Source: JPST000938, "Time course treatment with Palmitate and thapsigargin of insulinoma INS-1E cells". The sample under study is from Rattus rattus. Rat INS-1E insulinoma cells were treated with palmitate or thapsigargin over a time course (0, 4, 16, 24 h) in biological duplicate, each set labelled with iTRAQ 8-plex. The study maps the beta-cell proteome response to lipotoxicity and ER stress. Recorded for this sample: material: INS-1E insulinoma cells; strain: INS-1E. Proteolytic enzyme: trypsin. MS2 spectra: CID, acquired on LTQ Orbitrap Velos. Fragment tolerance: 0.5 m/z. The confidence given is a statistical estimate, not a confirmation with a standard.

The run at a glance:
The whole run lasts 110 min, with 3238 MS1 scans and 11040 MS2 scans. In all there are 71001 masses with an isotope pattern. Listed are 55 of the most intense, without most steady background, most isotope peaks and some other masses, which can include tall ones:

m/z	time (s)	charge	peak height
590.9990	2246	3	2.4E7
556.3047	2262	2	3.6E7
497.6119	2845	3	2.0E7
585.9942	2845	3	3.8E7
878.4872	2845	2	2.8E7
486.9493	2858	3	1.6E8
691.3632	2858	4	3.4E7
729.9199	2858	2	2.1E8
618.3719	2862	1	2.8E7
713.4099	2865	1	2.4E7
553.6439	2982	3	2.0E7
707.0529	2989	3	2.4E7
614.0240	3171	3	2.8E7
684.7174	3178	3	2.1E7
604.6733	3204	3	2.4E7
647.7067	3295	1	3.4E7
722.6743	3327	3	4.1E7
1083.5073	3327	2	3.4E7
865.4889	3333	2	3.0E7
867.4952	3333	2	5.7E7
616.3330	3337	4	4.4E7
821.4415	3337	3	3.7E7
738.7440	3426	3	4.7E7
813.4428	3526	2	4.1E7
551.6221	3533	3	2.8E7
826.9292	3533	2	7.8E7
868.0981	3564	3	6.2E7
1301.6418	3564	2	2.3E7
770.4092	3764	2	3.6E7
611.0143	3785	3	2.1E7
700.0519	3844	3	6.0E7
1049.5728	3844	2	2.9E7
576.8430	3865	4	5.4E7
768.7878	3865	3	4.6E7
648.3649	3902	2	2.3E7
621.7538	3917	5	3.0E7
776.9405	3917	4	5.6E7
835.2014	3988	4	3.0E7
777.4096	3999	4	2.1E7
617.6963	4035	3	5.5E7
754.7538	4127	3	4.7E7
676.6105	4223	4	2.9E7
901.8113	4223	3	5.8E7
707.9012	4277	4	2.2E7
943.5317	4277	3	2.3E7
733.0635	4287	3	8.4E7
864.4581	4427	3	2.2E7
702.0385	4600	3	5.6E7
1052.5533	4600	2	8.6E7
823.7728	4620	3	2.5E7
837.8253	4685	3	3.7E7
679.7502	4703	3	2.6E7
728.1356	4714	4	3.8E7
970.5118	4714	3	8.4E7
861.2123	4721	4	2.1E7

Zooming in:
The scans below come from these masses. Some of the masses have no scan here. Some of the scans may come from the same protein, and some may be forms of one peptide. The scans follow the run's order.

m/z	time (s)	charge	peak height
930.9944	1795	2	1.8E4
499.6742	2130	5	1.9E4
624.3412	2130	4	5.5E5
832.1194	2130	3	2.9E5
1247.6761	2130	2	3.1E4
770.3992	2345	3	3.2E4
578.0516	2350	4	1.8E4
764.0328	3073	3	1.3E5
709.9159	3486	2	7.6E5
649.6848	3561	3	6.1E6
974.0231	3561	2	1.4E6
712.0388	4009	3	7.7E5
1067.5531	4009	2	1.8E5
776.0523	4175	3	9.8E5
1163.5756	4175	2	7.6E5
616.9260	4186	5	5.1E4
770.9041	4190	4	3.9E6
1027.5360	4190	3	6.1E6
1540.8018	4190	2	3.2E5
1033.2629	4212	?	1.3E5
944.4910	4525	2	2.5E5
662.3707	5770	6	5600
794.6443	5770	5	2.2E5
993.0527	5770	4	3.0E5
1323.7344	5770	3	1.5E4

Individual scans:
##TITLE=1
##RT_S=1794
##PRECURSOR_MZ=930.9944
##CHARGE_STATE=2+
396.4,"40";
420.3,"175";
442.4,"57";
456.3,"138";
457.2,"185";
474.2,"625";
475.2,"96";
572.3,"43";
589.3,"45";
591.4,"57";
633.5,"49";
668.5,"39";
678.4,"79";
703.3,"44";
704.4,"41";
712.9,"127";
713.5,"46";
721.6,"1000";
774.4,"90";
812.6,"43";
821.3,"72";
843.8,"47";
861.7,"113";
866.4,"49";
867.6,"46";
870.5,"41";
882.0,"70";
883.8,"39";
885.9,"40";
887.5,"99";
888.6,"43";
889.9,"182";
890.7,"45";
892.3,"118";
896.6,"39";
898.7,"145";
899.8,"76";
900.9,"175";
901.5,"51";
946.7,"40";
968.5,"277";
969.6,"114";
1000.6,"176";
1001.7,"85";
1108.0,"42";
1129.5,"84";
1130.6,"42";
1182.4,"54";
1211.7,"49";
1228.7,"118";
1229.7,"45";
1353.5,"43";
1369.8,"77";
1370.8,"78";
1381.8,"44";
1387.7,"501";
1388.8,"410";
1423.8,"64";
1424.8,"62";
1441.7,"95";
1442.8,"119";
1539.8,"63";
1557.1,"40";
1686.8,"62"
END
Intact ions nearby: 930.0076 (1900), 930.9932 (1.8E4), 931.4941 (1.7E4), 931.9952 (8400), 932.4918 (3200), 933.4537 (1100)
Likeliest peptide: [+304.2054]-N[+0.9840]GRVEIIANDQGNR 99%
From: Endoplasmic reticulum chaperone BiP (Hspa5, P06761, Rattus norvegicus)
Peaks accounted for: b1 = 420.3 | y4-H2O = 456.3 | y4-NH3 = 457.2 | y4 = 474.2 | y4 iso1 = 475.2 | y5-NH3 = 572.3 | y5 = 589.3 | b3 = 633.5 | y6 = 703.3 | y13(2+) = 721.6 | y7 = 774.4 | b5 = 861.7 | y8-NH3 = 870.5 | y8 = 887.5 | y8 iso1 = 888.6 | a6 = 946.7 | y9 = 1000.6 | y9 iso1 = 1001.7 | y10 = 1129.5 | y10 iso1 = 1130.6 | y11-NH3 = 1211.7 | y11 = 1228.7 | y11 iso1 = 1229.7 | b10-H2O = 1369.8 | b10-NH3 = 1370.8 | b10 = 1387.7 | b10 iso1 = 1388.8 | y13-H2O = 1423.8 | y13 = 1441.7 | b13 = 1686.8

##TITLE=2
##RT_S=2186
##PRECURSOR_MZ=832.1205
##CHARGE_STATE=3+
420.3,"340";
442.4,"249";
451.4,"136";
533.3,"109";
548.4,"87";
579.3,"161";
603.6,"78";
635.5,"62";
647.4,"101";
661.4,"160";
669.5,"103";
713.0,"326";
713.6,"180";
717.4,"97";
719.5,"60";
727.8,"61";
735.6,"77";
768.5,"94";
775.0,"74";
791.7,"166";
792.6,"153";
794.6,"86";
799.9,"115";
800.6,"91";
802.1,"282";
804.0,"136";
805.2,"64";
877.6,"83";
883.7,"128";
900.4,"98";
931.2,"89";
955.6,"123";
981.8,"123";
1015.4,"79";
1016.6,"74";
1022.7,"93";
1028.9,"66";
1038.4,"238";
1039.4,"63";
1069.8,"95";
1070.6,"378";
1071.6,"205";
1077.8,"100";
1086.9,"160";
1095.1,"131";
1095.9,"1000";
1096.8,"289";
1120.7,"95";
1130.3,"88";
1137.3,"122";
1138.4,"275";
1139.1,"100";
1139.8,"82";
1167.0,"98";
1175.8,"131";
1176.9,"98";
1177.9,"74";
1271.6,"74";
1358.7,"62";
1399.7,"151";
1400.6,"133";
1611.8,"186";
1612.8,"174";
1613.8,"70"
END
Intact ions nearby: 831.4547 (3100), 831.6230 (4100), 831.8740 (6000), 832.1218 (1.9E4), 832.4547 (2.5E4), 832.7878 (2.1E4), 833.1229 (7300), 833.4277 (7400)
Likeliest peptide: [+304.2054]-DLTTGYDSNQPDK[+304.2054]K[+304.2054] 99%
From: Phosphoglucomutase 2 (Pgm2, F7FLB2, Rattus norvegicus)
Peaks accounted for: b1 = 420.3 | y2(2+) = 442.4 | y1 = 451.4 | b2 = 533.3 | y4(2+) = 548.4 | b8(2+) = 579.3 | y6(2+) = 669.5 | y7(2+) = 713.0 | b4-H2O = 717.4 | b4 = 735.6 | y2 = 883.7 | y11(2+) = 931.2 | b6 = 955.6 | y12(2+) = 981.8 | b13(2+) = 1022.7 | y13(2+) = 1038.4 | b7 = 1070.6 | b7 iso1 = 1071.6 | y4-H2O = 1077.8 | y4 = 1095.9 | y4 iso1 = 1096.8 | b9 = 1271.6 | b10 = 1399.7 | b10 iso1 = 1400.6 | b12 = 1611.8 | b12 iso1 = 1612.8

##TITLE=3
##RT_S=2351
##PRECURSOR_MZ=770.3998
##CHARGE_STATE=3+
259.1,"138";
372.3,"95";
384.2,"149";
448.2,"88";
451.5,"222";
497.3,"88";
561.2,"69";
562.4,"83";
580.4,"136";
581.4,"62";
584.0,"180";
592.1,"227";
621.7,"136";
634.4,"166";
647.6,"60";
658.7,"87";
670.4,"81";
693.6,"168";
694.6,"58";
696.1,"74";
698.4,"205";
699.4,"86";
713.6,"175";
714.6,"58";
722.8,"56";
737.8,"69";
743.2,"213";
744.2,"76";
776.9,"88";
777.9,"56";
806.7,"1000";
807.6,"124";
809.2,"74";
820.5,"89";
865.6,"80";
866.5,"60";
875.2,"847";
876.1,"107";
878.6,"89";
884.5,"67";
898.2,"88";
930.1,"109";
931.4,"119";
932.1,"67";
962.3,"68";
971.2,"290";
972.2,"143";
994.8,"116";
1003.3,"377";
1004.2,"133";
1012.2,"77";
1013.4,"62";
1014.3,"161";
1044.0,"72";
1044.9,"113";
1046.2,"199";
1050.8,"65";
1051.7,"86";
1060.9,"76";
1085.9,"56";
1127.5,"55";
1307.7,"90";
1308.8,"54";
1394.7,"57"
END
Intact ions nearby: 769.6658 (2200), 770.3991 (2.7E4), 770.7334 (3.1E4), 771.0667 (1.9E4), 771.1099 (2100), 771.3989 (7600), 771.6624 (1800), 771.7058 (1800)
Likeliest peptide: [+42.0106]-M[+15.9949]EELHGENEGK[+304.2054]LEK[+304.2054] 99%
From: Transcription elongation factor A like 3 (Tceal6, M0RBL8, Rattus norvegicus)
Peaks accounted for: b3 = 448.2 | y1 = 451.5 | b4 = 561.2 | y2-H2O = 562.4 | y2 = 580.4 | y2 iso1 = 581.4 | b10-H2O(2+) or y10(3+) = 584.0 | y5(2+) = 592.1 | y11(3+) = 621.7 | a5 = 670.4 | y3 = 693.6 | y3 iso1 = 694.6 | b5 = 698.4 | b5 iso1 = 699.4 | y7(2+) = 713.6 | y9(2+) = 806.7 | b11(2+) = 809.2 | b12(2+) = 865.6 | y10(2+) = 875.2 | b7 = 884.5 | b13(2+) = 930.1 | y11(2+) = 931.4 | y13-H2O(2+) = 1051.7 | y13(2+) = 1060.9 | b9 = 1127.5

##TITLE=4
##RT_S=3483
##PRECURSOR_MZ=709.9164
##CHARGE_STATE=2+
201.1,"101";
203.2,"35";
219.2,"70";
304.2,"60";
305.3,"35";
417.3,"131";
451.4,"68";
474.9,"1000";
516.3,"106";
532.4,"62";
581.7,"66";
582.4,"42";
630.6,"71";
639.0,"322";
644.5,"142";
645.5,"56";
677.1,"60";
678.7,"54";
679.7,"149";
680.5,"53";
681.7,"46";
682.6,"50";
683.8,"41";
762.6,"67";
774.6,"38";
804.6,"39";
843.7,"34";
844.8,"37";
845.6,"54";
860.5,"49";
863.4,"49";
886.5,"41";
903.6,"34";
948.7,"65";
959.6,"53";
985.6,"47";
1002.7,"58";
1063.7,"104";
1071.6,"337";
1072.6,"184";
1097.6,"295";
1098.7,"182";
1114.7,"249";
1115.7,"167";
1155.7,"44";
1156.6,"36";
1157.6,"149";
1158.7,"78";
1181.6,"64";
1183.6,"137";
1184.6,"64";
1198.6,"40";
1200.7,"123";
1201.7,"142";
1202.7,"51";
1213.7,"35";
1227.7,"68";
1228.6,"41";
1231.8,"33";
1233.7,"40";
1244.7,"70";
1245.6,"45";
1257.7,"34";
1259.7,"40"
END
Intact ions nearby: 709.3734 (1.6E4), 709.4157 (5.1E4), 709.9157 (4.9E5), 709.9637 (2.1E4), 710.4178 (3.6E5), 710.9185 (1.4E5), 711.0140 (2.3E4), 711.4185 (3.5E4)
Likeliest peptide: no reliable match

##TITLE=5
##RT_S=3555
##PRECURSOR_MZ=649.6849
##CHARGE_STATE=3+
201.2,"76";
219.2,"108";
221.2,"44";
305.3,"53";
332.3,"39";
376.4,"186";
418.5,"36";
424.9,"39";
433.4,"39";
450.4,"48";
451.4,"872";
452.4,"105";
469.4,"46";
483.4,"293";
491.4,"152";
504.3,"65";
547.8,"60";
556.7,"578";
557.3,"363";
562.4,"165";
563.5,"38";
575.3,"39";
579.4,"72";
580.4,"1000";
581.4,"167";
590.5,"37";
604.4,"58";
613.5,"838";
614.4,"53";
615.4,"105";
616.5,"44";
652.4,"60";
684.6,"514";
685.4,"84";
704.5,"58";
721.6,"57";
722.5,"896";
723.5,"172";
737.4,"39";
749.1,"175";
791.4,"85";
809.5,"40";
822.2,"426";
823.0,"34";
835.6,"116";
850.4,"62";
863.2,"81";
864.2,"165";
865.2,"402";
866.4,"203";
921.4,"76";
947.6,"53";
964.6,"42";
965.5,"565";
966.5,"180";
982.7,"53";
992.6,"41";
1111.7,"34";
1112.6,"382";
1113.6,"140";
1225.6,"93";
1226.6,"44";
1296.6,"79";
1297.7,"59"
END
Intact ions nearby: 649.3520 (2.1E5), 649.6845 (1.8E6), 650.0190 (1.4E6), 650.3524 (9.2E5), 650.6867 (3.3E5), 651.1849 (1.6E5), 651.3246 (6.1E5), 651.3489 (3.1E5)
Likeliest peptide: [+304.2054]-ADC[+57.0215]ASGVFLAAEK[+304.2054] 99%
From: AP-1 complex subunit gamma (Ap1g1, A0A8I5Y697, Rattus norvegicus)
Peaks accounted for: b1 = 376.4 | y5(2+) = 418.5 | b6-H2O(2+) = 424.9 | y1-H2O = 433.4 | y1 = 451.4 | y1 iso1 = 452.4 | b2 = 491.4 | b8-H2O(2+) = 547.8 | b8(2+) = 556.7 | y2-H2O = 562.4 | y2-H2O iso1 = 563.5 | y2 = 580.4 | y2 iso1 = 581.4 | b9(2+) or y9(2+) = 613.5 | b11(2+) = 684.6 | y4 = 722.5 | y4 iso1 = 723.5 | b12(2+) = 749.1 | b5-H2O = 791.4 | b5 = 809.5 | y5 = 835.6 | b7-H2O = 947.6 | b7 = 965.5 | b7 iso1 = 966.5 | y6 = 982.7 | b8 = 1112.6 | b8 iso1 = 1113.6 | b9 = 1225.6 | b9 iso1 = 1226.6 | b10 = 1296.6 | b10 iso1 = 1297.7

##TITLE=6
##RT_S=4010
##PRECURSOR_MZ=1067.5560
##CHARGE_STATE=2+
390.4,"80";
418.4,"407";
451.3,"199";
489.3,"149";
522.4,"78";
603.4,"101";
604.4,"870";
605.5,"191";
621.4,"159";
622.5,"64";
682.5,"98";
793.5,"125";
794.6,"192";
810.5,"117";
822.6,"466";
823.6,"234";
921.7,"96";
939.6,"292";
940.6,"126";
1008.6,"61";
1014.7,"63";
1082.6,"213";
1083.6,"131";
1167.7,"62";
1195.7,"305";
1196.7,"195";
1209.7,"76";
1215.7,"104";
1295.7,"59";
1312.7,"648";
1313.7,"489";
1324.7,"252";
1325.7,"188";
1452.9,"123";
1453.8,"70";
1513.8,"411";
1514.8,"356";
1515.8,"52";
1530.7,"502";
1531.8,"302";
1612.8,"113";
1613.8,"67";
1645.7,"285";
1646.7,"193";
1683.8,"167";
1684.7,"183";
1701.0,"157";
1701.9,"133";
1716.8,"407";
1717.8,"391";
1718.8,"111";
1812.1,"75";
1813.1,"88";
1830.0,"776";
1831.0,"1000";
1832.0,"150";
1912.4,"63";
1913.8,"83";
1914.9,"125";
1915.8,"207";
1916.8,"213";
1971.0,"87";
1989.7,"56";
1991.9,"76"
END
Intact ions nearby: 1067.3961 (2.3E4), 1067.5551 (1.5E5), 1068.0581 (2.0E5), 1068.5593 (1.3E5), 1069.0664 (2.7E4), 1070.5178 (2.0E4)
Likeliest peptide: [+304.2054]-LADW[+31.9898]PYIEQC[+57.0215]AK[+304.2054] 90%
From: tRNA-dihydrouridine(47) synthase [NAD(P)(+)]-like (Dus3l, Q3KRC5, Rattus norvegicus)
Peaks accounted for: a1 = 390.4 | b1 = 418.4 | y1 = 451.3 | b2 = 489.3 | y2 = 522.4 | b3 = 604.4 | b3 iso1 = 605.5 | y3 = 682.5 | y4-NH3 = 793.5 | a4 = 794.6 | y4 = 810.5 | b4 = 822.6 | y5 = 939.6 | y5 iso1 = 940.6 | b6 = 1082.6 | b6 iso1 = 1083.6 | a7 = 1167.7 | b7 = 1195.7 | b7 iso1 = 1196.7 | y7 = 1215.7 | y8-NH3 = 1295.7 | y8 = 1312.7 | y8 iso1 = 1313.7 | b8 = 1324.7 | b8 iso1 = 1325.7 | b9 = 1452.9 | b9 iso1 = 1453.8 | y9-NH3 = 1513.8 | y9-NH3 iso1 = 1514.8 | y9 = 1530.7 | y9 iso1 = 1531.8 | b10 = 1612.8 | b10 iso1 = 1613.8 | y10 = 1645.7 | y10 iso1 = 1646.7 | b11 = 1683.8 | b11 iso1 = 1684.7 | y11 = 1716.8 | y11 iso1 = 1717.8

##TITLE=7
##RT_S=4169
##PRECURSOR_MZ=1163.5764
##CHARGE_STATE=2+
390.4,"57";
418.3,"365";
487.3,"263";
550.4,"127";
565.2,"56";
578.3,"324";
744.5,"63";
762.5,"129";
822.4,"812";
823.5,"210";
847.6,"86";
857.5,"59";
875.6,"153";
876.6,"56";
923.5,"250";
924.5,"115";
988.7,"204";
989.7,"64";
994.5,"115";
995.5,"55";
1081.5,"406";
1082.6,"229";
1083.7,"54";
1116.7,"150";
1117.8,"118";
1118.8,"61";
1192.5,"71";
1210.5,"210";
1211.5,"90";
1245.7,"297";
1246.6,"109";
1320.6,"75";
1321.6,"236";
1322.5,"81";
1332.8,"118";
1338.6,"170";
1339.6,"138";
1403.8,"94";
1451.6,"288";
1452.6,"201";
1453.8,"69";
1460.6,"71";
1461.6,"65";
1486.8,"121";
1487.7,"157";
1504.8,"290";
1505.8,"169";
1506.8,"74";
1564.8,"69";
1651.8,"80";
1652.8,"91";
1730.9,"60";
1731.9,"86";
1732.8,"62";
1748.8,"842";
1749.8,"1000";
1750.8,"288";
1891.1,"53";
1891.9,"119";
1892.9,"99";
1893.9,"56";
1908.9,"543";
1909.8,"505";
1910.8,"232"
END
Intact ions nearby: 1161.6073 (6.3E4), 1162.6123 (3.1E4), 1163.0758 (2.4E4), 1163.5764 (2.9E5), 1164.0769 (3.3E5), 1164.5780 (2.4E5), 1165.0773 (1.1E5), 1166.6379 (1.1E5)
Likeliest peptide: [+304.2054]-LC[+57.0215]PSLLQESATPC[+57.0215]AFGDR 99%
From: tRNA-dihydrouridine(47) synthase [NAD(P)(+)]-like (Dus3l, Q3KRC5, Rattus norvegicus)
Peaks accounted for: a1 = 390.4 | b1 = 418.3 | a2 = 550.4 | y5 = 565.2 | b2 = 578.3 | b4-H2O = 744.5 | b4 = 762.5 | y7 = 822.4 | y7 iso1 = 823.5 | a5 = 847.6 | b5-H2O = 857.5 | b5 = 875.6 | b5 iso1 = 876.6 | y8 = 923.5 | y8 iso1 = 924.5 | b6 = 988.7 | b6 iso1 = 989.7 | y9 = 994.5 | y9 iso1 = 995.5 | y10 = 1081.5 | y10 iso1 = 1082.6 | b7 = 1116.7 | b7 iso1 = 1117.8 | y11-H2O = 1192.5 | y11 = 1210.5 | y11 iso1 = 1211.5 | b8 = 1245.7 | b8 iso1 = 1246.6 | y12-H2O = 1320.6 | y12-NH3 = 1321.6 | y12-NH3 iso1 = 1322.5 | b9 = 1332.8 | y12 = 1338.6 | y12 iso1 = 1339.6 | b10 = 1403.8 | y13 = 1451.6 | y13 iso1 = 1452.6 | b11-H2O = 1486.8 | b11-NH3 = 1487.7 | b11 = 1504.8 | b11 iso1 = 1505.8 | y14 = 1564.8 | y15 = 1651.8 | y15 iso1 = 1652.8 | y16-H2O = 1730.9 | y16-NH3 = 1731.9 | y16-NH3 iso1 = 1732.8 | y16 = 1748.8 | y16 iso1 = 1749.8 | y17 = 1908.9 | y17 iso1 = 1909.8

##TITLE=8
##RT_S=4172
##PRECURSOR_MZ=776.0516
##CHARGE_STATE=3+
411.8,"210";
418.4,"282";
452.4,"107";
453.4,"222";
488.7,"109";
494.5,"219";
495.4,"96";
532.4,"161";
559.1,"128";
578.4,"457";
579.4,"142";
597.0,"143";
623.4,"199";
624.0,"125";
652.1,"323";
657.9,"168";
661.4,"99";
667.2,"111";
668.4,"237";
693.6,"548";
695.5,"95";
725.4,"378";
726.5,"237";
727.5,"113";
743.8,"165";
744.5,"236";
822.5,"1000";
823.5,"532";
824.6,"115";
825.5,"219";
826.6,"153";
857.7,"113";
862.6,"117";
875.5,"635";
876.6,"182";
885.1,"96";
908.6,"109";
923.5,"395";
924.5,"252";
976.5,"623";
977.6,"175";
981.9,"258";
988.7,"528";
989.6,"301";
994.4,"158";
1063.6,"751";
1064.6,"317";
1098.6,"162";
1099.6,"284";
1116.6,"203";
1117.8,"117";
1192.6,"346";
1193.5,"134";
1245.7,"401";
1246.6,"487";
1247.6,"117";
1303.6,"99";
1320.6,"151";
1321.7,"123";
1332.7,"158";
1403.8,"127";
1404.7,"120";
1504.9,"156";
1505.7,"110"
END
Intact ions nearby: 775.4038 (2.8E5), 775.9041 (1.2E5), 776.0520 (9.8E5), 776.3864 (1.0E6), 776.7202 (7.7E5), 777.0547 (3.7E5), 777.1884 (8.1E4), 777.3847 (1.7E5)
The same neutral mass as scan 7, at another charge and at about the same time. Shared peaks include that scan's b7, b8, b9, b10, b11, y7, y8 and y9.
Likeliest peptide: [+304.2054]-LC[+57.0215]PSLLQESATPC[+57.0215]AFGDR 99%
From: tRNA-dihydrouridine(47) synthase [NAD(P)(+)]-like (Dus3l, Q3KRC5, Rattus norvegicus)
Peaks accounted for: y7(2+) = 411.8 | b1 = 418.4 | y10-H2O(2+) = 532.4 | b2 = 578.4 | b2 iso1 = 579.4 | b9-H2O(2+) = 657.9 | b9(2+) = 667.2 | b10-H2O(2+) = 693.6 | y6 = 725.4 | y7 = 822.5 | y7 iso1 = 823.5 | b5 = 875.5 | b5 iso1 = 876.6 | y8 = 923.5 | y8 iso1 = 924.5 | b6 = 988.7 | b6 iso1 = 989.6 | y9 = 994.4 | b7-H2O = 1098.6 | b7 = 1116.6 | b7 iso1 = 1117.8 | b8 = 1245.7 | b9 = 1332.7 | b10 = 1403.8 | b10 iso1 = 1404.7 | b11 = 1504.9 | b11 iso1 = 1505.7

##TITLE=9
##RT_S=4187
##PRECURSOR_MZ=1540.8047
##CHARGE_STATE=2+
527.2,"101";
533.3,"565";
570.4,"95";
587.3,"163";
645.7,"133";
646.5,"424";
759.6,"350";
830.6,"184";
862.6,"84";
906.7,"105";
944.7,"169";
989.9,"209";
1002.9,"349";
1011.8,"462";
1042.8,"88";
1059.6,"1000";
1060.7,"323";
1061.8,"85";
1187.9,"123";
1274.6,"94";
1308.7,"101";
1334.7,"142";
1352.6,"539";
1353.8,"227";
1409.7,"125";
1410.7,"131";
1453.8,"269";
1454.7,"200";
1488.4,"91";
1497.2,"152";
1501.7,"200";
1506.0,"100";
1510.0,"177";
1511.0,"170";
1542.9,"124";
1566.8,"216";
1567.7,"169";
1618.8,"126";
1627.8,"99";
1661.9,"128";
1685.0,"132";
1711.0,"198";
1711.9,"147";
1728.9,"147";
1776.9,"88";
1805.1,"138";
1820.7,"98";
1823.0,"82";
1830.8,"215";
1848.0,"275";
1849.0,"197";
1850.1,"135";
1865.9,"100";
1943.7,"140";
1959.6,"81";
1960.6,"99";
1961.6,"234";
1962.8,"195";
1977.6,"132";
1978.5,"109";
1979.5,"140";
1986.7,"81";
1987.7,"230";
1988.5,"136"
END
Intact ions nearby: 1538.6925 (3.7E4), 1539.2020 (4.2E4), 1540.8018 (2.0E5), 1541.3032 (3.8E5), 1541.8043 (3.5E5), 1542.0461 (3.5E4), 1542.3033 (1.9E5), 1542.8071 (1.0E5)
Likeliest peptide: [+304.2054]-VEIIANDQGNRITPSYVAFTPEGER 99%
From: Endoplasmic reticulum chaperone BiP (Hspa5, P06761, Rattus norvegicus)
Peaks accounted for: b2 = 533.3 | y5 = 587.3 | b3 = 646.5 | b4 = 759.6 | b5 = 830.6 | b6 = 944.7 | y18(2+) = 1011.8 | b7-NH3 = 1042.8 | b7 = 1059.6 | b7 iso1 = 1060.7 | y23(2+) = 1274.6 | y12-H2O = 1334.7 | y12 = 1352.6 | y12 iso1 = 1353.8 | y13 = 1453.8 | y13 iso1 = 1454.7 | y14 = 1566.8 | y14 iso1 = 1567.7 | b13-H2O = 1711.0 | b13-H2O iso1 = 1711.9 | b13 = 1728.9

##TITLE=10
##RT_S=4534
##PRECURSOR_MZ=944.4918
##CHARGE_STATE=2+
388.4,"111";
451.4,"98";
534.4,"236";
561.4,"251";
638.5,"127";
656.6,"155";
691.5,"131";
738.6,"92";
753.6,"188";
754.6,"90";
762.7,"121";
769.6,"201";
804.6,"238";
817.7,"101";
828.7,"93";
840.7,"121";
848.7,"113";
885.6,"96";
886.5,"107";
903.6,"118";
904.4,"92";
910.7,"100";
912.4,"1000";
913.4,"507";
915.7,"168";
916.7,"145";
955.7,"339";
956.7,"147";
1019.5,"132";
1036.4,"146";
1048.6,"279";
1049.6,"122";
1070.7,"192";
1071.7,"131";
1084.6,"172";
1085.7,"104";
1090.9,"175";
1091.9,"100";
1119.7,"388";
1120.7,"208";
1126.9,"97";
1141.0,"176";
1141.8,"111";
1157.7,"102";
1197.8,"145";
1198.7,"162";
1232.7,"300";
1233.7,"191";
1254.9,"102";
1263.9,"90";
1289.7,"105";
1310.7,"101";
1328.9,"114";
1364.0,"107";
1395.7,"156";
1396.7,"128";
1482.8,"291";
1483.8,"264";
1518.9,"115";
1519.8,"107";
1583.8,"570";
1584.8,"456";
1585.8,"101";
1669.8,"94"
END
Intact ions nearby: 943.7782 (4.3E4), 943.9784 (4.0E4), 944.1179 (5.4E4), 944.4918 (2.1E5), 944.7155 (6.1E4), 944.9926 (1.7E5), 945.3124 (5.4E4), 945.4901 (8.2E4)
Likeliest peptide: [+304.2054]-TSYLADEILW[+31.9898]GQR 85%
From: ATP-sensitive inward rectifier potassium channel 11 (Kcnj11, P70673, Rattus norvegicus)
Peaks accounted for: y4-NH3 = 561.4 | b3-H2O = 638.5 | b3 = 656.6 | y5 = 691.5 | b4 = 769.6 | y6 = 804.6 | b5 = 840.7 | b6 = 955.7 | b6 iso1 = 956.7 | y8 = 1048.6 | y8 iso1 = 1049.6 | b7 = 1084.6 | b7 iso1 = 1085.7 | y9 = 1119.7 | y9 iso1 = 1120.7 | b8 = 1197.8 | y10 = 1232.7 | y10 iso1 = 1233.7 | b9 = 1310.7 | y11 = 1395.7 | y11 iso1 = 1396.7 | y12 = 1482.8 | y12 iso1 = 1483.8

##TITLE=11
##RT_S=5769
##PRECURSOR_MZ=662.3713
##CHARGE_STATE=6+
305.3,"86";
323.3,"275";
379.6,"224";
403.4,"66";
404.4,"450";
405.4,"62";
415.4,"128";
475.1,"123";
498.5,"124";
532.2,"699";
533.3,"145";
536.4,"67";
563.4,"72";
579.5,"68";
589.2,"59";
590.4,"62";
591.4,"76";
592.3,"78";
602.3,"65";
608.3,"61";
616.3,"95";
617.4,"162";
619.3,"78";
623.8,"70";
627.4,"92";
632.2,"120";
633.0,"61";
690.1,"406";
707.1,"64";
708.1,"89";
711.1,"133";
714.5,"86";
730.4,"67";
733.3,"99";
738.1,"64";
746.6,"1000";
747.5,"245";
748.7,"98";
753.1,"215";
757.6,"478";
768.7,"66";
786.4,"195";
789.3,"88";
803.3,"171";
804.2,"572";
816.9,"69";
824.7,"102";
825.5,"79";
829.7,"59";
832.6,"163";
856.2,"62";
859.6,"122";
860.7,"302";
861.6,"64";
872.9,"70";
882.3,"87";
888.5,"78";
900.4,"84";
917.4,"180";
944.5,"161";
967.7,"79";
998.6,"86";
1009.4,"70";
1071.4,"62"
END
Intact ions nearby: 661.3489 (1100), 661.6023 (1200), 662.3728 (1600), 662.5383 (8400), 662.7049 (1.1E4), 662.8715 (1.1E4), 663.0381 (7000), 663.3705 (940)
Likeliest peptide: [+304.2054]-VQLLADPTGAFGK[+304.2054]ETDLLLDDSLVSLFGNRR 99%
From: Peroxiredoxin-5, mitochondrial (Prdx5, Q9R063, Rattus norvegicus)
Peaks accounted for: b3(2+) = 323.3 | b1 = 404.4 | b1 iso1 = 405.4 | b2 = 532.2 | b2 iso1 = 533.3 | a3 = 617.4 | y5-NH3 or y11(2+) = 632.2 | y12(2+) = 690.1 | y13(2+) = 746.6 | y19(3+) = 832.6 | y15(2+) = 859.6 | y16(2+) = 917.4 | b6 = 944.5 | y17(2+) = 967.7

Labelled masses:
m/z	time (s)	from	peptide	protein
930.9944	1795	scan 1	[+304.2054]-N[+0.9840]GRVEIIANDQGNR	Hspa5
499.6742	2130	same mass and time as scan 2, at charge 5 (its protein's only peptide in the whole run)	[+304.2054]-DLTTGYDSNQPDK[+304.2054]K[+304.2054]	Pgm2 (rests on one peptide)
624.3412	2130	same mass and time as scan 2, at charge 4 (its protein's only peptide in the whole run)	[+304.2054]-DLTTGYDSNQPDK[+304.2054]K[+304.2054]	Pgm2 (rests on one peptide)
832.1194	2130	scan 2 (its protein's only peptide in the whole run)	[+304.2054]-DLTTGYDSNQPDK[+304.2054]K[+304.2054]	Pgm2 (rests on one peptide)
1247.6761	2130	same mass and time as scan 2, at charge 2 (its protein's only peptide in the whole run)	[+304.2054]-DLTTGYDSNQPDK[+304.2054]K[+304.2054]	Pgm2 (rests on one peptide)
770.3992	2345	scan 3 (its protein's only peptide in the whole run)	[+42.0106]-M[+15.9949]EELHGENEGK[+304.2054]LEK[+304.2054]	Tceal6 (rests on one peptide)
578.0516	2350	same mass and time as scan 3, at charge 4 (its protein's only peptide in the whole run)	[+42.0106]-M[+15.9949]EELHGENEGK[+304.2054]LEK[+304.2054]	Tceal6 (rests on one peptide)
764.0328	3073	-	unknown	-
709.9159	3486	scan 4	unknown	-
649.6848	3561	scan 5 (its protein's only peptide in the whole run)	[+304.2054]-ADC[+57.0215]ASGVFLAAEK[+304.2054]	Ap1g1 (rests on one peptide)
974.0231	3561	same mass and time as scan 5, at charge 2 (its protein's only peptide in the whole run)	[+304.2054]-ADC[+57.0215]ASGVFLAAEK[+304.2054]	Ap1g1 (rests on one peptide)
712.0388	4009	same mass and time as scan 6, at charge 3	[+304.2054]-LADW[+31.9898]PYIEQC[+57.0215]AK[+304.2054]	Dus3l
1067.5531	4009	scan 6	[+304.2054]-LADW[+31.9898]PYIEQC[+57.0215]AK[+304.2054]	Dus3l
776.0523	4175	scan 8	[+304.2054]-LC[+57.0215]PSLLQESATPC[+57.0215]AFGDR	Dus3l
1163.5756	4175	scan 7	[+304.2054]-LC[+57.0215]PSLLQESATPC[+57.0215]AFGDR	Dus3l
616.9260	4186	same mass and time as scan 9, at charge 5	[+304.2054]-VEIIANDQGNRITPSYVAFTPEGER	Hspa5
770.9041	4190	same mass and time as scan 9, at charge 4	[+304.2054]-VEIIANDQGNRITPSYVAFTPEGER	Hspa5
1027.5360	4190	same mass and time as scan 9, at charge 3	[+304.2054]-VEIIANDQGNRITPSYVAFTPEGER	Hspa5
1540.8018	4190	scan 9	[+304.2054]-VEIIANDQGNRITPSYVAFTPEGER	Hspa5
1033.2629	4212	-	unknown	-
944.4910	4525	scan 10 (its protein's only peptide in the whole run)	[+304.2054]-TSYLADEILW[+31.9898]GQR	Kcnj11 (rests on one peptide)
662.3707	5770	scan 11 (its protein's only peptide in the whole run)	[+304.2054]-VQLLADPTGAFGK[+304.2054]ETDLLLDDSLVSLFGNRR	Prdx5 (rests on one peptide)
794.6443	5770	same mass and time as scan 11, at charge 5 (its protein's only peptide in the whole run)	[+304.2054]-VQLLADPTGAFGK[+304.2054]ETDLLLDDSLVSLFGNRR	Prdx5 (rests on one peptide)
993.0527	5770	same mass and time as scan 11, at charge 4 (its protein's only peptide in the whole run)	[+304.2054]-VQLLADPTGAFGK[+304.2054]ETDLLLDDSLVSLFGNRR	Prdx5 (rests on one peptide)
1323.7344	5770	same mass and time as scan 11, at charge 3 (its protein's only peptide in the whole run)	[+304.2054]-VQLLADPTGAFGK[+304.2054]ETDLLLDDSLVSLFGNRR	Prdx5 (rests on one peptide)

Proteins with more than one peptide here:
- Scans 1 and 9: 2 peptides of Endoplasmic reticulum chaperone BiP (Hspa5, P06761, Rattus norvegicus). These scans cover residues 47-74 of its 654 residues.
- Scans 6, 7 and 8: 2 peptides of tRNA-dihydrouridine(47) synthase [NAD(P)(+)]-like (Dus3l, Q3KRC5, Rattus norvegicus). These scans cover residues 115-132 and 466-477 of its 640 residues.